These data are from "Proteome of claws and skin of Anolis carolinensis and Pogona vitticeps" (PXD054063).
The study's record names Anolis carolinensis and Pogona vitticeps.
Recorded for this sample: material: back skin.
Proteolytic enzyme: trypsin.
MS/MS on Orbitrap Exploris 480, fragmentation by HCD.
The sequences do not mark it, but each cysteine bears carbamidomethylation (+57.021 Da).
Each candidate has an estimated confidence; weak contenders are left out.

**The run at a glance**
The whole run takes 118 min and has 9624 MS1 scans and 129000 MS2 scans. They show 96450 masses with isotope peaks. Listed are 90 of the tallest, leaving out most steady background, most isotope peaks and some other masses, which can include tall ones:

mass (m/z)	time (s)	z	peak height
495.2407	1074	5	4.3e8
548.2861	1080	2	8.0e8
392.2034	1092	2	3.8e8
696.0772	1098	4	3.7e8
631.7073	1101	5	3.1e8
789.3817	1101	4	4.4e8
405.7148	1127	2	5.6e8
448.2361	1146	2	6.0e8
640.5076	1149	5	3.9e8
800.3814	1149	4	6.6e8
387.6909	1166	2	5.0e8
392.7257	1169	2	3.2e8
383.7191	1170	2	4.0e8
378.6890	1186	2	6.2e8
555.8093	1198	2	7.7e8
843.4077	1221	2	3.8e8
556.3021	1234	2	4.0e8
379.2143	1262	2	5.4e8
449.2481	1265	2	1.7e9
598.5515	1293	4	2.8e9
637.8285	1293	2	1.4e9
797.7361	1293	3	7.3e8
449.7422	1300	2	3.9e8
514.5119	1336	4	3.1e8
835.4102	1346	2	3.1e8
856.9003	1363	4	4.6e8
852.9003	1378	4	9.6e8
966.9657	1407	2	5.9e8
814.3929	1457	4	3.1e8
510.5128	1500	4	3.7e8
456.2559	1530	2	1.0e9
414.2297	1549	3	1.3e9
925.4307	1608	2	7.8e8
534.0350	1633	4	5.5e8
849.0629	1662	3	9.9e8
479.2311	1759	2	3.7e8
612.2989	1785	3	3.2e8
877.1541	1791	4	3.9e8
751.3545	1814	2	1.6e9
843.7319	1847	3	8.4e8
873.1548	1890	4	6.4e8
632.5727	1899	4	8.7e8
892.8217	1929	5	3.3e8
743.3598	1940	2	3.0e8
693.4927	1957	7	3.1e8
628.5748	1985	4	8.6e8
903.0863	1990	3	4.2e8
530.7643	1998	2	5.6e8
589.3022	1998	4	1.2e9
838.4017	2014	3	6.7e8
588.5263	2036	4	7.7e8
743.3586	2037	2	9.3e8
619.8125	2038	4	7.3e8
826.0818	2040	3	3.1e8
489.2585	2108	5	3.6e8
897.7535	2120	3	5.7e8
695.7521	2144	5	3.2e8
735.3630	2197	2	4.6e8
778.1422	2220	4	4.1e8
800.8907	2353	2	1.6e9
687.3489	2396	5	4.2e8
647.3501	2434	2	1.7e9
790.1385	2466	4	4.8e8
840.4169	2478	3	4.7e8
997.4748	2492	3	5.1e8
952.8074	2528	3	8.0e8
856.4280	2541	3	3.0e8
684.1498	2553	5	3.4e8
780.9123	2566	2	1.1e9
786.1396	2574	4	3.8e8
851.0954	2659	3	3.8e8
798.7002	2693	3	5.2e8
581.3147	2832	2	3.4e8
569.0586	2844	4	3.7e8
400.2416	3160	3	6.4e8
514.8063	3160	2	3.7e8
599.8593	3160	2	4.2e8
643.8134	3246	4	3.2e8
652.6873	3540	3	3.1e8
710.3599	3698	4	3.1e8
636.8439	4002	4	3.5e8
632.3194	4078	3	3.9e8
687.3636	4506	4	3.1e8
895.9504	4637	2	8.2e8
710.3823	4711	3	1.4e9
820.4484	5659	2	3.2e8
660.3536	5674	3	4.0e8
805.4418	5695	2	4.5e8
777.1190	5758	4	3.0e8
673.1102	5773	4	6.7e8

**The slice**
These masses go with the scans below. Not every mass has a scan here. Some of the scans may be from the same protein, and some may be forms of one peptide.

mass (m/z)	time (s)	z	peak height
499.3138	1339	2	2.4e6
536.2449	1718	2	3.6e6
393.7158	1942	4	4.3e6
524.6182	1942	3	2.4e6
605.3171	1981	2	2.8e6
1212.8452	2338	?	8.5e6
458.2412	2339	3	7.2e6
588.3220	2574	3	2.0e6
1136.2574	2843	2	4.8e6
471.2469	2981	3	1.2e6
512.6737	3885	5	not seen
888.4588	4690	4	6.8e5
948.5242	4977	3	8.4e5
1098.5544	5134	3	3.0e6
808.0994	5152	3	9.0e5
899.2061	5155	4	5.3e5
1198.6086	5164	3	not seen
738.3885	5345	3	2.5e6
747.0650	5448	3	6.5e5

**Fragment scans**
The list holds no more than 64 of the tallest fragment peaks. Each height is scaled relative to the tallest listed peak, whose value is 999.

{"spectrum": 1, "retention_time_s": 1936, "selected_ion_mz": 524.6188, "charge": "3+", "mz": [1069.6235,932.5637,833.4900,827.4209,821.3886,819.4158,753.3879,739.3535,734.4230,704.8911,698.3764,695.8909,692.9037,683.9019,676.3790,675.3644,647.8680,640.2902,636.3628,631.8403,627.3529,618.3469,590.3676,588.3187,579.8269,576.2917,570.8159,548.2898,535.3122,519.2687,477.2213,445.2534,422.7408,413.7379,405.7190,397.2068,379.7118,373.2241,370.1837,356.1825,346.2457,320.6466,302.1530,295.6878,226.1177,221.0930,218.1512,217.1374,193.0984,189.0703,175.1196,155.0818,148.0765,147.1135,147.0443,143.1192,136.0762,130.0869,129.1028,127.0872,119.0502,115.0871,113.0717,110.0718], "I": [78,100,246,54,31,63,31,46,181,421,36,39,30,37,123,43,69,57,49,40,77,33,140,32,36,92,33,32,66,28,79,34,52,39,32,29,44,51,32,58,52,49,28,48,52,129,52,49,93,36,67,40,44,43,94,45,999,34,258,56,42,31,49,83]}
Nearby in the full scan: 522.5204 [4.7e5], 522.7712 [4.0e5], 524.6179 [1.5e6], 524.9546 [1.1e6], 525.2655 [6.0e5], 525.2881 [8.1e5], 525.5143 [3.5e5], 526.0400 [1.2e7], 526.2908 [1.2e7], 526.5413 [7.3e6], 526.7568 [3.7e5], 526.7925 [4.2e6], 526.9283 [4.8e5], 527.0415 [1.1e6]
Sequences that fit:
1. YGGPQHVVGSPFKAK [99%]
Source protein: Filamin-C isoform X1 (FLNC, A0ABM5GLI9)
Marked peaks: 110.0718 H immonium | 127.0872 internal GP-28 | 129.1028 y(1)-18 | 130.0869 y(1)-17 | 136.0762 Y immonium | 147.1135 y(1) | 155.0818 internal GP | 193.0984 a(2) | 218.1512 y(2) | 221.0930 b(2) | 226.1177 internal PQ | 295.6878 y(5)^2+ | 320.6466 b(6)^2+ | 346.2457 y(3) | 370.1837 b(7)^2+ | 373.2241 internal PFK | 535.3122 y(10)^2+ | 590.3676 y(5) | 640.2902 b(6) | 647.8680 y(12)^2+ | 676.3790 y(13)^2+ | 695.8909 y(14)-18^2+ | 704.8911 y(14)^2+ | 734.4230 y(7) | 739.3535 b(7) | 821.3886 b(8)-17 | 833.4900 y(8) | 932.5637 y(9) | 1069.6235 y(10)

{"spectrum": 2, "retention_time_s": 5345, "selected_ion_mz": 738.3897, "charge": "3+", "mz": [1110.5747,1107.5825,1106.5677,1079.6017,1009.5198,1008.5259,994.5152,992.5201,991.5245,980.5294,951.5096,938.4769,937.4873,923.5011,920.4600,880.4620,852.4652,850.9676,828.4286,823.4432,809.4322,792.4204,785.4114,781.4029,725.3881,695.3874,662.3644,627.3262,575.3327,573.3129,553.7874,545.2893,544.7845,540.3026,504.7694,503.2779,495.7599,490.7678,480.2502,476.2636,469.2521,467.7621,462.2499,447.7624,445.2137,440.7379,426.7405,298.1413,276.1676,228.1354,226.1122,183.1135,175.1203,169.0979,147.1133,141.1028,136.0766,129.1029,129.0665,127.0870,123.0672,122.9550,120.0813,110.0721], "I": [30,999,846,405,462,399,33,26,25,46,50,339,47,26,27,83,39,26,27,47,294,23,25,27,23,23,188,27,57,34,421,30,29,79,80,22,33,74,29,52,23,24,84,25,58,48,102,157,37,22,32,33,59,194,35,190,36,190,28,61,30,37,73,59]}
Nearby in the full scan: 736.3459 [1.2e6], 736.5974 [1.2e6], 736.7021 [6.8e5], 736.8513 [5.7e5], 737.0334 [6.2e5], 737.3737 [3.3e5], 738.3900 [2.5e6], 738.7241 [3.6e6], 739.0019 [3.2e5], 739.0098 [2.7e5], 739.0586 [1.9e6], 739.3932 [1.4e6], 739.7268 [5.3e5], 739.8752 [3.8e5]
Sequences that fit:
1. AGGPGLDRGVAGVPAEFSIWTR [99%]
Source protein: Filamin-C isoform X1 (FLNC, A0ABM5GLI9)
Marked peaks: 120.0813 F immonium | 129.0665 b(2) | 141.1028 internal PA-28 | 169.0979 internal PA | 175.1203 y(1) | 228.1354 internal GVA | 276.1676 y(2) | 298.1413 internal PAE | 440.7379 b(10)^2+ | 445.2137 y(3)-17 | 462.2499 y(3) | 495.7599 b(12)-18^2+ | 504.7694 b(12)^2+ | 544.7845 y(9)-18^2+ | 545.2893 b(13)-18^2+ | 553.7874 y(9)^2+ | 575.3327 y(4) | 662.3644 y(5) | 781.4029 b(9) | 809.4322 y(6) | 823.4432 y(15)^2+ | 880.4620 b(10) | 920.4600 y(7)-18 | 937.4873 y(17)^2+ | 938.4769 y(7) | 951.5096 b(11) | 980.5294 a(12) | 1008.5259 b(12) | 1009.5198 y(8) | 1079.6017 a(13) | 1106.5677 y(9) | 1107.5825 b(13)

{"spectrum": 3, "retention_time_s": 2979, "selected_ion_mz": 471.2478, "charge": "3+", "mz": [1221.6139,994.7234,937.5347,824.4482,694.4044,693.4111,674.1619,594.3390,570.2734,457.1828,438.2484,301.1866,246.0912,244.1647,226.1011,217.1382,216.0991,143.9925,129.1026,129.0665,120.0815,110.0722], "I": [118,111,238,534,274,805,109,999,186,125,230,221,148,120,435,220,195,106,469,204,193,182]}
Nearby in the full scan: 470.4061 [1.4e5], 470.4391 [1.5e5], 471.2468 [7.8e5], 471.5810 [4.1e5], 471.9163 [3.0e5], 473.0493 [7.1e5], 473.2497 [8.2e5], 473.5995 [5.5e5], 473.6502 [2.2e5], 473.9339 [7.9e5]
Sequences that fit:
1. AGTNMLMVGVHGPK [99%]
Source protein: Filamin-C isoform X1 (FLNC, A0ABM5GLI9)
Marked peaks: 110.0722 H immonium | 129.0665 b(2) | 129.1026 y(1)-18 | 216.0991 internal TN | 244.1647 y(2) | 246.0912 internal NM | 301.1866 y(3) | 438.2484 y(4) | 570.2734 b(6)-18 | 594.3390 y(6) | 693.4111 y(7) | 824.4482 y(8) | 937.5347 y(9)

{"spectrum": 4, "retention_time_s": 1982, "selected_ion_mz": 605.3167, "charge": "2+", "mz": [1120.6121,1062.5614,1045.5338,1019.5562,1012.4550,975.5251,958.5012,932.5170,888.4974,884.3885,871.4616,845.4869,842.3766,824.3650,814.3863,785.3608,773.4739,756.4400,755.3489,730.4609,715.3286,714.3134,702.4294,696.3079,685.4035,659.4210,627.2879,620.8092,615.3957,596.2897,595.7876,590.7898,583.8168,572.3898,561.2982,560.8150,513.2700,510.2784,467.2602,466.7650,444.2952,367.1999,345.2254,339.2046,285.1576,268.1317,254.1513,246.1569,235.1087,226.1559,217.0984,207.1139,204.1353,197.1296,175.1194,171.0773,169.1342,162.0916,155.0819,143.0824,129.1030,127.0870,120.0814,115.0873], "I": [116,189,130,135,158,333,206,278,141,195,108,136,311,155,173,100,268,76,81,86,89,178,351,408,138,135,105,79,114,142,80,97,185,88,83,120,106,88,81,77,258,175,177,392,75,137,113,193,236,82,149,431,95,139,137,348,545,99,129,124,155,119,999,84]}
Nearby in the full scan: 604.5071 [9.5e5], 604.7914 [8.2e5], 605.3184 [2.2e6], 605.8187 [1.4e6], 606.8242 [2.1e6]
Sequences that fit: unidentified

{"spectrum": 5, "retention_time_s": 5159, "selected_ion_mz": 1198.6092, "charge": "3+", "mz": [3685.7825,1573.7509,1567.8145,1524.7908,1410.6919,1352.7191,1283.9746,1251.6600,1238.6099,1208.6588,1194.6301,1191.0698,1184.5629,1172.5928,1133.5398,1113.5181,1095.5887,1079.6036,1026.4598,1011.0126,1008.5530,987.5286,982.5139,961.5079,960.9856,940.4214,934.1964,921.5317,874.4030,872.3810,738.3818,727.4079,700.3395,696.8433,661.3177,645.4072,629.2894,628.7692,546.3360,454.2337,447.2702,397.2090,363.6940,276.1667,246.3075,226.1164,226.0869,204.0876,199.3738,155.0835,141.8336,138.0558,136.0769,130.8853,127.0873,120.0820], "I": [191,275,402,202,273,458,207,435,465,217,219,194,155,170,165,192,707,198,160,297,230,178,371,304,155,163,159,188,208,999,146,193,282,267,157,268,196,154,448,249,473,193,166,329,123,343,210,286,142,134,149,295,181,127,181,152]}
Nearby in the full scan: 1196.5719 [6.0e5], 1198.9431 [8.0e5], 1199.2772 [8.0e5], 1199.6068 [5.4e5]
Sequences that fit:
1. VGEQSQAGDPGLVTAYGPGLEGGTTGVSSEFVVK[Carbamyl]TR [90%]
Source protein: Filamin-C isoform X1 (FLNC, A0ABM5GLI9)
Marked peaks: 120.0820 F immonium | 127.0873 internal PG-28 | 136.0769 Y immonium | 155.0835 internal PG | 276.1667 y(2) | 397.2090 internal PGLE | 447.2702 y(3) | 454.2337 internal PGLEG | 546.3360 y(4) | 629.2894 b(6) | 645.4072 y(5) | 700.3395 b(7) | 872.3810 b(9) | 921.5317 y(7) | 982.5139 y(19)^2+ | 1008.5530 y(8) | 1011.0126 y(20)^2+ | 1026.4598 b(11) | 1095.5887 y(9) | 1194.6301 y(10) | 1238.6099 b(13) | 1251.6600 y(11) | 1352.7191 y(12) | 1410.6919 b(15) | 1567.8145 y(15) | 1573.7509 b(16)

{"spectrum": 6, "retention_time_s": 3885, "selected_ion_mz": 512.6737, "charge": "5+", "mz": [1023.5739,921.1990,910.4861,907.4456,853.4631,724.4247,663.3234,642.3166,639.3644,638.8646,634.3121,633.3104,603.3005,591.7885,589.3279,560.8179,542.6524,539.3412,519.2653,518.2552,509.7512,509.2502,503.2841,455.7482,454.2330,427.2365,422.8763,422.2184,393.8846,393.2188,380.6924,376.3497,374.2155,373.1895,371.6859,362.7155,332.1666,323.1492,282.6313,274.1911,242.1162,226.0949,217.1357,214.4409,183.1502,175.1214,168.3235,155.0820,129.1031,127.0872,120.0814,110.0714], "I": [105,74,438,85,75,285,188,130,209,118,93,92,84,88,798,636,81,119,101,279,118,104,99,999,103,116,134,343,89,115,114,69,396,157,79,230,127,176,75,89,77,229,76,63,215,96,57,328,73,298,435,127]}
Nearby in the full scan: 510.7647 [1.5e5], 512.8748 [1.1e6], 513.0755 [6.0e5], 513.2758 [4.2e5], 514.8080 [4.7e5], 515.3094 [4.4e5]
Sequences that fit:
1. GQHVPGSPFQFTVGPLGEGGAHKVR [99%]
Source protein: Filamin-C isoform X1 (FLNC, A0ABM5GLI9)
Marked peaks: 110.0714 H immonium | 120.0814 F immonium | 127.0872 internal PG-28 | 155.0820 internal PG | 175.1214 y(1) | 242.1162 internal PGS | 274.1911 y(2) | 323.1492 b(3) | 332.1666 b(7)^2+ | 362.7155 y(7)^2+ | 371.6859 b(8)-18^2+ | 373.1895 internal PFQ | 374.2155 y(11)^3+ | 380.6924 b(8)^2+ | 393.2188 y(12)^3+ | 422.2184 b(4) | 427.2365 y(8)^2+ | 454.2330 b(9)^2+ | 455.7482 y(9)^2+ | 503.2841 y(10)-18^2+ | 509.2502 b(10)-18^2+ | 509.7512 b(10)-18^2+ 13C | 518.2552 b(10)^2+ | 519.2653 b(5) | 539.3412 y(4) | 560.8179 y(11)^2+ | 589.3279 y(12)^2+ | 591.7885 b(11)^2+ | 633.3104 b(12)-18^2+ | 638.8646 y(13)^2+ | 642.3166 b(12)^2+ | 663.3234 b(7) | 724.4247 y(7) | 853.4631 y(8) | 907.4456 b(9) | 910.4861 y(9) | 1023.5739 y(10)

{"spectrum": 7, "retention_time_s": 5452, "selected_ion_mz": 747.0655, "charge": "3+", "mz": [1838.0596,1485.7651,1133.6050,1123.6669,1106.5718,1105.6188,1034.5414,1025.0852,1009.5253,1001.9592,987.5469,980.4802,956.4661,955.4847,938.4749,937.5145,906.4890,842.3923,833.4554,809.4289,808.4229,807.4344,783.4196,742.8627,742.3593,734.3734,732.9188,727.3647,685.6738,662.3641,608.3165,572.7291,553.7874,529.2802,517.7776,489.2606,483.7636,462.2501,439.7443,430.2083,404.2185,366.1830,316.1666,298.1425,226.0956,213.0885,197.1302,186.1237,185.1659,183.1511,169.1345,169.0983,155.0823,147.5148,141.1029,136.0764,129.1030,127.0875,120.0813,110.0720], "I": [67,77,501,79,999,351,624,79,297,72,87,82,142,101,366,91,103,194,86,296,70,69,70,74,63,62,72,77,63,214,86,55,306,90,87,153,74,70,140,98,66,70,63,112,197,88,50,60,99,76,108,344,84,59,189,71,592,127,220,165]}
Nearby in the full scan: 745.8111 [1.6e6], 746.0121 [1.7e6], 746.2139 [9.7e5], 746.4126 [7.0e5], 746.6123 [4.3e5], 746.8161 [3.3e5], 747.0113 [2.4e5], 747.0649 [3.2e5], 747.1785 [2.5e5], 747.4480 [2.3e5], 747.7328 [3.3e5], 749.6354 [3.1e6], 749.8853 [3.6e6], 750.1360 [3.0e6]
Against scan 2, the neutral mass is about 26.03 Da heavier. The peaks in common include scan 2's y(3), y(5), y(6), y(7), y(8), y(9) and y(9)^2+. Shifted by that mass, divided by the ion's charge: scan 2's b(10) to 906.4890, b(12) to 1034.5414, b(12)^2+ to 517.7776, b(13) to 1133.6050.
Sequences that fit:
1. [Delta:H(2)C(2)]-AGGPGLDRGVAGVPAEFSIWTR [80%]
Source protein: Filamin-C isoform X1 (FLNC, A0ABM5GLI9), if the peptide is right
Marked peaks: 120.0813 F immonium | 127.0875 a(2) | 141.1029 internal PA-28 | 155.0823 b(2) | 169.0983 internal PA | 169.1345 internal VP-28 | 197.1302 internal VP | 298.1425 internal PAE | 366.1830 b(5) | 404.2185 b(9)^2+ | 462.2501 y(3) | 489.2606 b(11)^2+ | 517.7776 b(12)^2+ | 553.7874 y(9)^2+ | 662.3641 y(5) | 809.4289 y(6) | 906.4890 b(10) | 937.5145 y(17)^2+ | 938.4749 y(7) | 1009.5253 y(8) | 1034.5414 b(12) | 1105.6188 a(13) | 1106.5718 y(9) | 1133.6050 b(13)

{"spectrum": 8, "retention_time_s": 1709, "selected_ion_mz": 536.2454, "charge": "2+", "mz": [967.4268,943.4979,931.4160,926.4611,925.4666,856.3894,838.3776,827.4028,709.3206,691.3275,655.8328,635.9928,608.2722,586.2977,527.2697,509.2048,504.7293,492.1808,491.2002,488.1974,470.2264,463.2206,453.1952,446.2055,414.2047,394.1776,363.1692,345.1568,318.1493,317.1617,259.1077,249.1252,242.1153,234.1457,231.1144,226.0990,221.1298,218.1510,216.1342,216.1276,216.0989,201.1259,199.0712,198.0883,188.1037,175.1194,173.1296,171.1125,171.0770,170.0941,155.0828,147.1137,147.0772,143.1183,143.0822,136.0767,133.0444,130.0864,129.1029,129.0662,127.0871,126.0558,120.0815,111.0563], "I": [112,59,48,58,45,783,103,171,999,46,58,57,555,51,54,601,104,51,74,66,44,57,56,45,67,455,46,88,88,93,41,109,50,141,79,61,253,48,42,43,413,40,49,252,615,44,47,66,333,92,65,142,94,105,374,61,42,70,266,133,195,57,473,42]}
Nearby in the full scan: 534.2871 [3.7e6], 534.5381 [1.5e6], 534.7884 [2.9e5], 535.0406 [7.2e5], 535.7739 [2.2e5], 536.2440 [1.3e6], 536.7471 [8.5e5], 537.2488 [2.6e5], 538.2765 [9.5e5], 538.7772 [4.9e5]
Sequences that fit:
1. NTFTVDCSK [99%]
Source protein: Filamin-C isoform X1 (FLNC, A0ABM5GLI9)
Marked peaks: 120.0815 F immonium | 129.1029 y(1)-18 | 130.0864 y(1)-17 | 133.0444 C(cam) immonium | 147.1137 y(1) | 173.1296 internal TV-28 | 188.1037 a(2) | 198.0883 b(2)-18 | 199.0712 b(2)-17 | 201.1259 internal TV | 216.0989 b(2) | 216.1342 y(2)-18 | 221.1298 internal TF-28 | 231.1144 internal TF-18 | 234.1457 y(2) | 249.1252 internal TF | 345.1568 b(3)-18 | 363.1692 b(3) | 394.1776 y(3) | 446.2055 b(4)-18 | 463.2206 internal FTVD | 492.1808 y(4)-17 | 509.2048 y(4) | 608.2722 y(5) | 709.3206 y(6) | 838.3776 y(7)-18 | 856.3894 y(7)

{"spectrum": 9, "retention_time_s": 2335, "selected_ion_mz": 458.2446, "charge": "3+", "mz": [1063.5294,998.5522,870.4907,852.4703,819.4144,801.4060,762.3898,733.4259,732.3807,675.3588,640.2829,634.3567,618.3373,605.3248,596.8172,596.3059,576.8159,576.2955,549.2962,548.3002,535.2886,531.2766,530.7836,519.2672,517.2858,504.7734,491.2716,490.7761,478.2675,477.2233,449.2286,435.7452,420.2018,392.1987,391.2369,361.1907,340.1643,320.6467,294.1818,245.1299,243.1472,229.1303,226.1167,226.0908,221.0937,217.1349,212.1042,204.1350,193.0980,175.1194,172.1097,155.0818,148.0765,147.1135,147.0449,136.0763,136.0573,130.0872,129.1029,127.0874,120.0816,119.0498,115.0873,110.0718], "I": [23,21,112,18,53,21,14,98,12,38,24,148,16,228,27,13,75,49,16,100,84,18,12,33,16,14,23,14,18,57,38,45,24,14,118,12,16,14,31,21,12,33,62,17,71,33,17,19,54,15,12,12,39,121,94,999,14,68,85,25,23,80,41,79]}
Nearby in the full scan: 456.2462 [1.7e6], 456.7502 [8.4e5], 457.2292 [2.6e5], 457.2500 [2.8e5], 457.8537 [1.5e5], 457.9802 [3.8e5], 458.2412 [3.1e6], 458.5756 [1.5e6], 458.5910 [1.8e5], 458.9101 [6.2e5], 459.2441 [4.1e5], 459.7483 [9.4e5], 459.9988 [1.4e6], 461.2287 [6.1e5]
Against scan 1, the neutral mass is about 199.12 Da lighter. Shared peaks include that scan's b(2), b(6), b(6)^2+ and y(1). Moved by the same mass: that scan's y(5) to 391.2369 (y(3) here), y(7) to 535.2886 (y(5) here), y(8) to 634.3567 (y(6) here), y(9) to 733.4259 (y(7) here), y(10) to 870.4907 (y(8) here).
Sequences that fit:
1. YGGPQHVVGSPFK [90%]
Source protein: Filamin-C isoform X1 (FLNC, A0ABM5GLI9)
Marked peaks: 110.0718 H immonium | 120.0816 F immonium | 127.0874 internal GP-28 | 129.1029 y(1)-18 | 130.0872 y(1)-17 | 136.0763 Y immonium | 147.1135 y(1) | 155.0818 internal GP | 193.0980 a(2) | 212.1042 internal GGP | 217.1349 internal PF-28 | 221.0937 b(2) | 245.1299 internal PF | 294.1818 y(2) | 320.6467 b(6)^2+ | 340.1643 internal GGPQ | 391.2369 y(3) | 420.2018 internal GPQH | 435.7452 y(8)^2+ | 478.2675 y(4) | 490.7761 y(9)-18^2+ | 517.2858 y(5)-18 | 535.2886 y(5) | 548.3002 y(10)^2+ | 576.8159 y(11)^2+ | 596.8172 y(12)-17^2+ | 605.3248 y(12)^2+ | 618.3373 internal PQHVVG | 634.3567 y(6) | 640.2829 b(6) | 733.4259 y(7) | 852.4703 y(8)-18 | 870.4907 y(8) | 998.5522 y(9)

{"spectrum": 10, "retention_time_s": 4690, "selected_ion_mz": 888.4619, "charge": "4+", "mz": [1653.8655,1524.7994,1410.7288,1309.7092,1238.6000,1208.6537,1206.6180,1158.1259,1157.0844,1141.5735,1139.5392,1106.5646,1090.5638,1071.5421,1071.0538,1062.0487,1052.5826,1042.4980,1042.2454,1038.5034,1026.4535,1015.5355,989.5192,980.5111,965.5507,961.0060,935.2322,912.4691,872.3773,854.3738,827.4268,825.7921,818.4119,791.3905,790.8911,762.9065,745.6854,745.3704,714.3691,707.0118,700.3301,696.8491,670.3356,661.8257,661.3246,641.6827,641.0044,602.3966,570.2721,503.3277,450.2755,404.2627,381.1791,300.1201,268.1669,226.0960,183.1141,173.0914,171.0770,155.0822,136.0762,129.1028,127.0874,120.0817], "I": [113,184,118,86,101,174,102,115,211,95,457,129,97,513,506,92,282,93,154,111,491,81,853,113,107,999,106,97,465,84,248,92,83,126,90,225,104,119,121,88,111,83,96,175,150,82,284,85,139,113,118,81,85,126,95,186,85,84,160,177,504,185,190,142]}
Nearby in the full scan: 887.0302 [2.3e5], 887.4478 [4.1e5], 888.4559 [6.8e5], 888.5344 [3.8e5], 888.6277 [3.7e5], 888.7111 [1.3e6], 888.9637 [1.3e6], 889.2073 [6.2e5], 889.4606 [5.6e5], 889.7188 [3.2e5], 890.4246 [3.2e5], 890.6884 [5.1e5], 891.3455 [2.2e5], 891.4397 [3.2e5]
Compared with scan 5, this peptide measures about 42.99 Da lighter. The peaks in common include that scan's b(7), b(9), b(11) and b(13). Moved by the same mass: scan 5's y(8) to 965.5507, y(9) to 1052.5826, y(11) to 1208.6537, y(12) to 1309.7092, y(15) to 1524.7994.
Sequences that fit:
1. VGEQSQAGDPGLVTAYGPGLEGGTTGVSSEFVVKTR [90%]
Source protein: Filamin-C isoform X1 (FLNC, A0ABM5GLI9)
Marked peaks: 120.0817 F immonium | 127.0874 internal PG-28 | 129.1028 a(2) | 136.0762 Y immonium | 155.0822 internal PG | 173.0914 internal TA | 268.1669 internal PGL | 404.2627 y(3) | 503.3277 y(4) | 602.3966 y(5) | 641.0044 y(19)^3+ | 700.3301 b(7) | 714.3691 y(21)^3+ | 762.9065 y(15)^2+ | 818.4119 y(16)-18^2+ | 827.4268 y(16)^2+ | 854.3738 b(9)-18 | 872.3773 b(9) | 912.4691 y(18)^2+ | 961.0060 y(19)^2+ | 965.5507 y(8) | 980.5111 y(20)-18^2+ | 989.5192 y(20)^2+ | 1026.4535 b(11) | 1052.5826 y(9) | 1062.0487 y(21)-18^2+ | 1071.0538 y(21)^2+ | 1106.5646 y(22)^2+ | 1139.5392 b(12) | 1157.0844 y(23)^2+ | 1206.6180 y(24)^2+ | 1208.6537 y(11) | 1238.6000 b(13) | 1309.7092 y(12) | 1524.7994 y(15) | 1653.8655 y(16)

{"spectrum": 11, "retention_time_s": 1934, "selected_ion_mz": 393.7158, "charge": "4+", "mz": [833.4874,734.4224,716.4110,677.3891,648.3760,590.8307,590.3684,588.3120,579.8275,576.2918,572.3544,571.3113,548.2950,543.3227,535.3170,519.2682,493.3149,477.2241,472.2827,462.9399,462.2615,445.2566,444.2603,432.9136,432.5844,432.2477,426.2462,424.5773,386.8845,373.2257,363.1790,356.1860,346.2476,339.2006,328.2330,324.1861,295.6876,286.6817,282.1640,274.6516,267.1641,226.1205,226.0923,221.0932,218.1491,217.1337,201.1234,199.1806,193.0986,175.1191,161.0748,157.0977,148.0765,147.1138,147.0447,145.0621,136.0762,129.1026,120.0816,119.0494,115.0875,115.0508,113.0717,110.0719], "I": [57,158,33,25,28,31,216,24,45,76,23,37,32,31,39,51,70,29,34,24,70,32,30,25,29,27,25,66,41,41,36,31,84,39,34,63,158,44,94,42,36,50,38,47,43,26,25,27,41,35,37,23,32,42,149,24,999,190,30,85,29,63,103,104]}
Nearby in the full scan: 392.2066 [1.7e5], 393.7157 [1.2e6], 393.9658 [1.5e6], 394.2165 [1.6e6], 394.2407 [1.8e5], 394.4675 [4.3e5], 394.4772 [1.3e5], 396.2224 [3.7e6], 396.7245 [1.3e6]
Same neutral mass as scan 1, in a different charge state and at about the same time. Shared peaks include scan 1's y(1), y(2), y(3), y(5), y(5)^2+, y(7), y(8) and y(10)^2+.
Sequences that fit:
1. YGGPQHVVGSPFKAK [99%]
Source protein: Filamin-C isoform X1 (FLNC, A0ABM5GLI9)
Marked peaks: 110.0719 H immonium | 115.0508 internal GG | 120.0816 F immonium | 129.1026 y(1)-18 | 136.0762 Y immonium | 145.0621 internal GS | 147.1138 y(1) | 157.0977 internal VG | 193.0986 a(2) | 201.1234 y(2)-17 | 218.1491 y(2) | 221.0932 b(2) | 226.1205 internal PQ | 295.6876 y(5)^2+ | 328.2330 y(3)-18 | 339.2006 y(6)^2+ | 346.2476 y(3) | 363.1790 internal PQH | 373.2257 internal PFK | 432.2477 y(12)^3+ | 432.5844 y(12)^3+ 13C | 444.2603 internal PFKA | 493.3149 y(4) | 535.3170 y(10)^2+ | 590.3684 y(5) | 590.8307 y(11)-17^2+ | 677.3891 y(6) | 716.4110 y(7)-18 | 734.4224 y(7) | 833.4874 y(8)

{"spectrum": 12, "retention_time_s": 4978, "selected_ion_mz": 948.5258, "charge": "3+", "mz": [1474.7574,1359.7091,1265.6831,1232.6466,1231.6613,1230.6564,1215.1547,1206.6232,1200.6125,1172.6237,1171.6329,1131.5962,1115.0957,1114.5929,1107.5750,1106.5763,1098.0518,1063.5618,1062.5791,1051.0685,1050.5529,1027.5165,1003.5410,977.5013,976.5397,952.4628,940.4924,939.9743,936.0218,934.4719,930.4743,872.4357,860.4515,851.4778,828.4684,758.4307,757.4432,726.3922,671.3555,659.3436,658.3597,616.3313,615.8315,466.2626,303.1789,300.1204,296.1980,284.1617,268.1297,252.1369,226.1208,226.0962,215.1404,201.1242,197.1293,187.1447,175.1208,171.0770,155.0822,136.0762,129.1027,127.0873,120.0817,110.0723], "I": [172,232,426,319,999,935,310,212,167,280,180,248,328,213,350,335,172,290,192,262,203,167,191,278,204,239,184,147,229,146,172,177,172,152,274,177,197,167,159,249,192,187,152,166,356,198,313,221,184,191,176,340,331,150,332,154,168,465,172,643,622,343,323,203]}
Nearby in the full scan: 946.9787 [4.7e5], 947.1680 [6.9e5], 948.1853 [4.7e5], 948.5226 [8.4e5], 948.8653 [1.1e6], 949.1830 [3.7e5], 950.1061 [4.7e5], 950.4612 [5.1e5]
Sequences that fit:
1. LTVTSLQETGLKVNQPASFAVQLN[Deamidated]GAR [85%]
Source protein: Filamin-C isoform X1 (FLNC, A0ABM5GLI9)
Marked peaks: 120.0817 F immonium | 175.1208 y(1) | 187.1447 a(2) | 197.1293 b(2)-18 | 201.1242 internal TV | 215.1404 b(2) | 226.1208 internal QP | 296.1980 b(3)-18 | 303.1789 y(3) | 616.3313 y(12)^2+ | 659.3436 y(6) | 671.3555 y(13)-18^2+ | 758.4307 y(7) | 936.0218 y(18)^2+ | 976.5397 y(9) | 1051.0685 y(20)^2+ | 1063.5618 y(10) | 1106.5763 y(21)-17^2+ | 1115.0957 y(21)^2+ | 1171.6329 y(22)^2+ | 1206.6232 y(23)-17^2+ | 1215.1547 y(23)^2+ | 1231.6613 y(12) | 1265.6831 y(24)^2+ | 1359.7091 y(13)

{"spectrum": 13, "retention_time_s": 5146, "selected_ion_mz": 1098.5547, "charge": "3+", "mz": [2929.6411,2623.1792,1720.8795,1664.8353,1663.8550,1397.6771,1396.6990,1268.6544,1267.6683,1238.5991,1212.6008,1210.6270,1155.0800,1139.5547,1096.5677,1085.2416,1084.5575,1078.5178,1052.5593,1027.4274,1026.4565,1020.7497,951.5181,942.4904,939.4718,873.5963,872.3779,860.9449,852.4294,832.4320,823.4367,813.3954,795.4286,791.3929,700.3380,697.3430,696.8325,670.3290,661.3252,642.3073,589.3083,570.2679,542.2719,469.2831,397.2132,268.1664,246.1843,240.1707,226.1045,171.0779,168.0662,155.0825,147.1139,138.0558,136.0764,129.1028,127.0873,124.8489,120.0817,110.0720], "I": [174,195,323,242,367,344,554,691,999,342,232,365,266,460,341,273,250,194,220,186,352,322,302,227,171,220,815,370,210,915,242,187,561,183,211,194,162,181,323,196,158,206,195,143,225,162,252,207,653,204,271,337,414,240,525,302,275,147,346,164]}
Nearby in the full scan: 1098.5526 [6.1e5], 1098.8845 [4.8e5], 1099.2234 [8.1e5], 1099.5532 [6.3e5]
Against scan 10, the neutral mass is about 257.18 Da lighter. Shared peaks include that scan's b(7), b(9), b(11), b(12) and b(13). Moved by the same mass, divided by the ion's charge: that scan's y(16) to 1396.6990 (y(14) here), y(19)^2+ to 832.4320 (y(17)^2+ here), y(20)^2+ to 860.9449 (y(18)^2+ here).
Sequences that fit:
1. VGEQSQAGDPGLVTAYGPGLEGGTTGVSSEFVVK [90%]
Source protein: Filamin-C isoform X1 (FLNC, A0ABM5GLI9)
Marked peaks: 120.0817 F immonium | 127.0873 internal PG-28 | 129.1028 a(2) | 136.0764 Y immonium | 147.1139 y(1) | 155.0825 internal PG | 246.1843 y(2) | 268.1664 internal PGL | 700.3380 b(7) | 795.4286 y(7) | 823.4367 y(17)-18^2+ | 832.4320 y(17)^2+ | 852.4294 y(18)-17^2+ | 860.9449 y(18)^2+ | 872.3779 b(9) | 942.4904 y(19)^2+ | 951.5181 y(9) | 1026.4565 b(11) | 1052.5593 y(10) | 1139.5547 b(12) | 1210.6270 y(12) | 1238.5991 b(13) | 1267.6683 y(13) | 1396.6990 y(14) | 1663.8550 y(17) | 1720.8795 y(18)

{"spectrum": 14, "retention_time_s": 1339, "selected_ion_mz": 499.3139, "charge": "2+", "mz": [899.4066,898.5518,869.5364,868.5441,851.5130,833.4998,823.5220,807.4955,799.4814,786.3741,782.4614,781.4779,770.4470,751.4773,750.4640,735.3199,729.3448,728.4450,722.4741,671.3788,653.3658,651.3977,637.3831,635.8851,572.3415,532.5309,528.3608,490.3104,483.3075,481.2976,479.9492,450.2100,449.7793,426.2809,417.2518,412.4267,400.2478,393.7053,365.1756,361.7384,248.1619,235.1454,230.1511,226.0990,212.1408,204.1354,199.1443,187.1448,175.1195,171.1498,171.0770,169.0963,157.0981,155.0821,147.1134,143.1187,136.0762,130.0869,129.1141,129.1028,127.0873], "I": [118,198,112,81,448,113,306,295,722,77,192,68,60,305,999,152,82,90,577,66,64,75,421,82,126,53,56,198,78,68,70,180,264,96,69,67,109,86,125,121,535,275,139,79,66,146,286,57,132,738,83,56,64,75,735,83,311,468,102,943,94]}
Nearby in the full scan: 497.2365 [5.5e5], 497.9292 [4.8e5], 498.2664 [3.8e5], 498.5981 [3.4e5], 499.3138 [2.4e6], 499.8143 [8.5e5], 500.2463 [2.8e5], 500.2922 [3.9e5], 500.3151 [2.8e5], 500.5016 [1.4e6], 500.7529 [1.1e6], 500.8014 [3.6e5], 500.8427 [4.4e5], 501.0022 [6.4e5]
Sequences that fit:
1. VVARGPGLTK [99%]
Source protein: Filamin-C isoform X1 (FLNC, A0ABM5GLI9)
Marked peaks: 127.0873 internal GP-28 | 129.1028 y(1)-18 | 129.1141 R immonium | 130.0869 y(1)-17 | 147.1134 y(1) | 155.0821 internal GP | 171.1498 a(2) | 199.1443 b(2) | 230.1511 y(2)-18 | 248.1619 y(2) | 400.2478 y(8)^2+ | 417.2518 b(9)-18^2+ | 426.2809 b(4) | 449.7793 y(9)^2+ | 483.3075 b(5) | 490.3104 p-18^2+ | 572.3415 y(6) | 637.3831 b(7) | 722.4741 a(8) | 728.4450 y(7) | 750.4640 b(8) | 781.4779 y(8)-18 | 782.4614 y(8)-17 | 799.4814 y(8) | 823.5220 a(9) | 833.4998 b(9)-18 | 851.5130 b(9) | 898.5518 y(9)

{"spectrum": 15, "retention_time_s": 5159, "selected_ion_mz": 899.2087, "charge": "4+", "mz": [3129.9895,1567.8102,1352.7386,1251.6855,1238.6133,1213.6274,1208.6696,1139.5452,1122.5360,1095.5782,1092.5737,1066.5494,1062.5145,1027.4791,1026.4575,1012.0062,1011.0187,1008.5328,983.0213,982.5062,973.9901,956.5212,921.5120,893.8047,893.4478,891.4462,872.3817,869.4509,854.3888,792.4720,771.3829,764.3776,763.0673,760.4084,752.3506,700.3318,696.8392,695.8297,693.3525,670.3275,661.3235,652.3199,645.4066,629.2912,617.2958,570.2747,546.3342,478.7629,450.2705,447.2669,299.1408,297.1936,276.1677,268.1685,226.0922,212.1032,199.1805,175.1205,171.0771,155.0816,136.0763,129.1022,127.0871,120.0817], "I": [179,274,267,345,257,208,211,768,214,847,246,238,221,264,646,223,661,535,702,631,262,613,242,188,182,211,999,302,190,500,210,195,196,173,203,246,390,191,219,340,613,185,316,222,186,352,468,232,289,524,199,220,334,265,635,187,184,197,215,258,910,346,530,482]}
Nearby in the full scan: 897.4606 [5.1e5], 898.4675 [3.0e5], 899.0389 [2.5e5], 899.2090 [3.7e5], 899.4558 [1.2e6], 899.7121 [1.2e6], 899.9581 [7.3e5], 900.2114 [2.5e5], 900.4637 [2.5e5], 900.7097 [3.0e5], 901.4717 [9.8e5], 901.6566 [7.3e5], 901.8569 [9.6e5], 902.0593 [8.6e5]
Same neutral mass as scan 5, at another charge and at about the same time. Shared peaks include that scan's y(7), y(8), y(9), y(11), y(12), y(15), y(19)^2+ and y(20)^2+.
Sequences that fit:
1. VGEQSQAGDPGLVTAYGPGLEGGTTGVSSEFVVK[Carbamyl]TR [90%]
Source protein: Filamin-C isoform X1 (FLNC, A0ABM5GLI9)
Marked peaks: 120.0817 F immonium | 127.0871 internal PG-28 | 129.1022 a(2) | 136.0763 Y immonium | 155.0816 internal PG | 175.1205 y(1) | 212.1032 internal GPG | 268.1685 internal PGL | 276.1677 y(2) | 447.2669 y(3) | 546.3342 y(4) | 629.2912 b(6) | 645.4066 y(5) | 700.3318 b(7) | 792.4720 y(6) | 872.3817 b(9) | 921.5120 y(7) | 973.9901 y(19)-17^2+ | 982.5062 y(19)^2+ | 1008.5328 y(8) | 1011.0187 y(20)^2+ | 1026.4575 b(11) | 1095.5782 y(9) | 1139.5452 b(12) | 1238.6133 b(13) | 1251.6855 y(11) | 1352.7386 y(12) | 1567.8102 y(15)

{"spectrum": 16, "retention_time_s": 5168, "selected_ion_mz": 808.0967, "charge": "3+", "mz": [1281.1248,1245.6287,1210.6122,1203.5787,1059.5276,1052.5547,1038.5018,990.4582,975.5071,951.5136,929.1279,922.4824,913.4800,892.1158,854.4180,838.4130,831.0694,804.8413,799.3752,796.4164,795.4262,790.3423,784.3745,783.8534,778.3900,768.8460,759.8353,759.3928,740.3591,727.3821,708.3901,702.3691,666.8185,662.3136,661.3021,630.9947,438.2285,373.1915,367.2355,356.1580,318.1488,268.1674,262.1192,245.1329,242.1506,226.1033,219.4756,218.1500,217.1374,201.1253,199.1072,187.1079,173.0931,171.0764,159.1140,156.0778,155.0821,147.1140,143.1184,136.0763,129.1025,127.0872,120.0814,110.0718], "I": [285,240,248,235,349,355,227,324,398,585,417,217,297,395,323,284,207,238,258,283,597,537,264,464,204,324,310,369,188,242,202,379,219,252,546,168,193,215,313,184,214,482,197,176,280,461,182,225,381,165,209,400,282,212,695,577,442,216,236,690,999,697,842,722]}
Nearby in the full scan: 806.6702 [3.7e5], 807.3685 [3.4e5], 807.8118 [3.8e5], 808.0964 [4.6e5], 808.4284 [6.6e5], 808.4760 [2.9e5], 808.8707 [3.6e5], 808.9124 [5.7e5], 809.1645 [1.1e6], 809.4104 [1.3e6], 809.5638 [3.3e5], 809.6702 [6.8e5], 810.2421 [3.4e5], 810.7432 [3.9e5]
Compared with scan 13, the neutral mass is about 871.37 Da lighter. Shared peaks include scan 13's y(1), y(7), y(9), y(10) and y(12). Shifted by that mass: that scan's b(11) to 155.0821 (b(2) here).
Sequences that fit:
1. PGLVTAYGPGLEGGTTGVSSEFVVK [99%]
Source protein: Filamin-C isoform X1 (FLNC, A0ABM5GLI9)
Marked peaks: 120.0814 F immonium | 127.0872 a(2) | 129.1025 y(1)-18 | 136.0763 Y immonium | 147.1140 y(1) | 155.0821 b(2) | 268.1674 b(3) | 367.2355 b(4) | 702.3691 b(7) | 708.3901 y(6) | 759.3928 b(8) | 778.3900 y(7)-17 | 795.4262 y(7) | 913.4800 b(10) | 951.5136 y(9) | 1052.5547 y(10) | 1210.6122 y(12)

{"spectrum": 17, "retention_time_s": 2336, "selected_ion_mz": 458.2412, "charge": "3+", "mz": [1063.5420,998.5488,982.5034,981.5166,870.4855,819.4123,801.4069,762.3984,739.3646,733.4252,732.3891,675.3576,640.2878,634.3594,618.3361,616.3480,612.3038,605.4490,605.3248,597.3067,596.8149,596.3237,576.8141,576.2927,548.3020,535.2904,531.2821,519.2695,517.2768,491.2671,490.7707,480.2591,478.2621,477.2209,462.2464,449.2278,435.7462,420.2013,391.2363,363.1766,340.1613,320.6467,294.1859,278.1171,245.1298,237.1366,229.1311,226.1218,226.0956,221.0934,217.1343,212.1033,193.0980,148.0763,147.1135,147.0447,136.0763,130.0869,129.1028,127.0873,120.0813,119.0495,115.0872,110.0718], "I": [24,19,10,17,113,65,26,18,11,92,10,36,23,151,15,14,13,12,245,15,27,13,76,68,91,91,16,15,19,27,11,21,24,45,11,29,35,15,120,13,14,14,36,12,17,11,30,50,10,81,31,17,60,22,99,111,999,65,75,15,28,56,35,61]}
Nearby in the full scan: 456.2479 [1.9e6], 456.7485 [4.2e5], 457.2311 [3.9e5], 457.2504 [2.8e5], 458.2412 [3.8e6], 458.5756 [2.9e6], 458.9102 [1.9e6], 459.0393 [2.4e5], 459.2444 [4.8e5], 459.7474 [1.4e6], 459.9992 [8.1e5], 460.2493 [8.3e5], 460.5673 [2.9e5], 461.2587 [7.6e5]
The same precursor as scan 9 and at about the same time. Recurring here: that scan's y(6), y(7), y(8), y(8)^2+, y(9), y(10)^2+, y(11)^2+ and y(12)^2+.
Sequences that fit:
1. YGGPQHVVGSPFK [99%]
Source protein: Filamin-C isoform X1 (FLNC, A0ABM5GLI9)
Marked peaks: 110.0718 H immonium | 120.0813 F immonium | 129.1028 y(1)-18 | 130.0869 y(1)-17 | 136.0763 Y immonium | 147.1135 y(1) | 193.0980 a(2) | 212.1033 internal GGP | 217.1343 internal PF-28 | 221.0934 b(2) | 226.1218 internal PQ | 237.1366 internal HV | 245.1298 internal PF | 278.1171 b(3) | 294.1859 y(2) | 320.6467 b(6)^2+ | 340.1613 internal GGPQ | 363.1766 internal PQH | 391.2363 y(3) | 420.2013 internal GPQH | 435.7462 y(8)^2+ | 462.2464 internal PQHV | 490.7707 y(9)-18^2+ | 491.2671 y(9)-17^2+ | 517.2768 y(5)-18 | 535.2904 y(5) | 548.3020 y(10)^2+ | 576.8141 y(11)^2+ | 596.3237 y(12)-18^2+ | 596.8149 y(12)-17^2+ | 605.3248 y(12)^2+ | 616.3480 y(6)-18 | 618.3361 internal PQHVVG | 634.3594 y(6) | 640.2878 b(6) | 733.4252 y(7) | 739.3646 b(7) | 870.4855 y(8) | 981.5166 y(9)-17 | 998.5488 y(9)

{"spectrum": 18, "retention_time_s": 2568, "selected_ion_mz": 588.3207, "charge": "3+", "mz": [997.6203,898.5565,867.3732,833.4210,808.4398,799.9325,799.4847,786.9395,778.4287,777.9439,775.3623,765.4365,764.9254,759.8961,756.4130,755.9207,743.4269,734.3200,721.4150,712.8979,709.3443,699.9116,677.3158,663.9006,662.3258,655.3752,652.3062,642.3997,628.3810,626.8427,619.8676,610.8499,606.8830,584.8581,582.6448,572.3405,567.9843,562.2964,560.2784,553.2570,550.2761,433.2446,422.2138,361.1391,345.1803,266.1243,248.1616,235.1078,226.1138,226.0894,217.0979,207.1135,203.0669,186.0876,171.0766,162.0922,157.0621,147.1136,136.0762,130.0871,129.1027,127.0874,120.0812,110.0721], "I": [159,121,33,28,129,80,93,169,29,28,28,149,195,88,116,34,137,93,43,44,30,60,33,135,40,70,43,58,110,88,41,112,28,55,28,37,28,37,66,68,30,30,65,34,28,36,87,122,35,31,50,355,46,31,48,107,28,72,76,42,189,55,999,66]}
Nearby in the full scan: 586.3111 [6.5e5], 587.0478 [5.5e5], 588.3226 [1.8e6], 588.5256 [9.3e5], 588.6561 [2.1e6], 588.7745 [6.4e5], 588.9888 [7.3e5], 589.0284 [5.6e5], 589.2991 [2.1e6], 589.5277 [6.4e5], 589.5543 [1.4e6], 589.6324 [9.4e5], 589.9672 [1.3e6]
Compared with scan 14, the neutral mass is about 765.33 Da heavier. Shared peaks include that scan's y(1), y(2), y(6), y(8) and y(9).
Sequences that fit:
1. FSSDASK[Carbamyl]VVARGPGLTK [90%]
Source protein: Filamin-C isoform X1 (FLNC, A0ABM5GLI9)
Marked peaks: 120.0812 F immonium | 129.1027 y(1)-18 | 130.0871 y(1)-17 | 147.1136 y(1) | 203.0669 internal SD | 207.1135 a(2) | 217.0979 b(2)-18 | 235.1078 b(2) | 248.1616 y(2) | 361.1391 internal SSDA | 572.3405 y(6) | 582.6448 p-17^3+ | 584.8581 y(11)^2+ | 619.8676 y(12)-17^2+ | 628.3810 y(12)^2+ | 655.3752 y(13)-17^2+ | 663.9006 y(13)^2+ | 712.8979 y(14)-17^2+ | 721.4150 y(14)^2+ | 755.9207 y(15)-18^2+ | 756.4130 y(15)-17^2+ | 764.9254 y(15)^2+ | 799.4847 y(8) | 799.9325 b(16)-18^2+ | 808.4398 y(16)^2+ | 898.5565 y(9) | 997.6203 y(10)

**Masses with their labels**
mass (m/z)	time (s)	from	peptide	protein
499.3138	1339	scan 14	VVARGPGLTK	FLNC
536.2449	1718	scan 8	NTFTVDCSK	FLNC
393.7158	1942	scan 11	YGGPQHVVGSPFKAK	FLNC
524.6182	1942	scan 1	YGGPQHVVGSPFKAK	FLNC
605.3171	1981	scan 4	not assigned	-
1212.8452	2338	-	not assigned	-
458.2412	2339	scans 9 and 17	YGGPQHVVGSPFK	FLNC
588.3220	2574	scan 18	FSSDASK[Carbamyl]VVARGPGLTK	FLNC
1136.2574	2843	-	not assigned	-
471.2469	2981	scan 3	AGTNMLMVGVHGPK	FLNC
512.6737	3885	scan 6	GQHVPGSPFQFTVGPLGEGGAHKVR	FLNC
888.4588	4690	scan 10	VGEQSQAGDPGLVTAYGPGLEGGTTGVSSEFVVKTR	FLNC
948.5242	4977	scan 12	LTVTSLQETGLKVNQPASFAVQLN[Deamidated]GAR	FLNC
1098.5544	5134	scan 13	VGEQSQAGDPGLVTAYGPGLEGGTTGVSSEFVVK	FLNC
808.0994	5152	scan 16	PGLVTAYGPGLEGGTTGVSSEFVVK	FLNC
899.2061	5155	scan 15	VGEQSQAGDPGLVTAYGPGLEGGTTGVSSEFVVK[Carbamyl]TR	FLNC
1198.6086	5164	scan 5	VGEQSQAGDPGLVTAYGPGLEGGTTGVSSEFVVK[Carbamyl]TR	FLNC
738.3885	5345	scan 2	AGGPGLDRGVAGVPAEFSIWTR	FLNC
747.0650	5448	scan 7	[Delta:H(2)C(2)]-AGGPGLDRGVAGVPAEFSIWTR (uncertain)	FLNC, if the peptide is right

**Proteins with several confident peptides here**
- Scans 1, 2, 3, 5, 6, 8, 9, 10, 11, 12, 13, 14, 15, 16, 17 and 18: 12 peptides of Filamin-C isoform X1 (FLNC, A0ABM5GLI9). These scans cover residues 2298-2344, 2415-2441, 2500-2535, 2581-2595, 2639-2655 and 2662-2684 of its 2733 residues. Scan 7 may belong here too.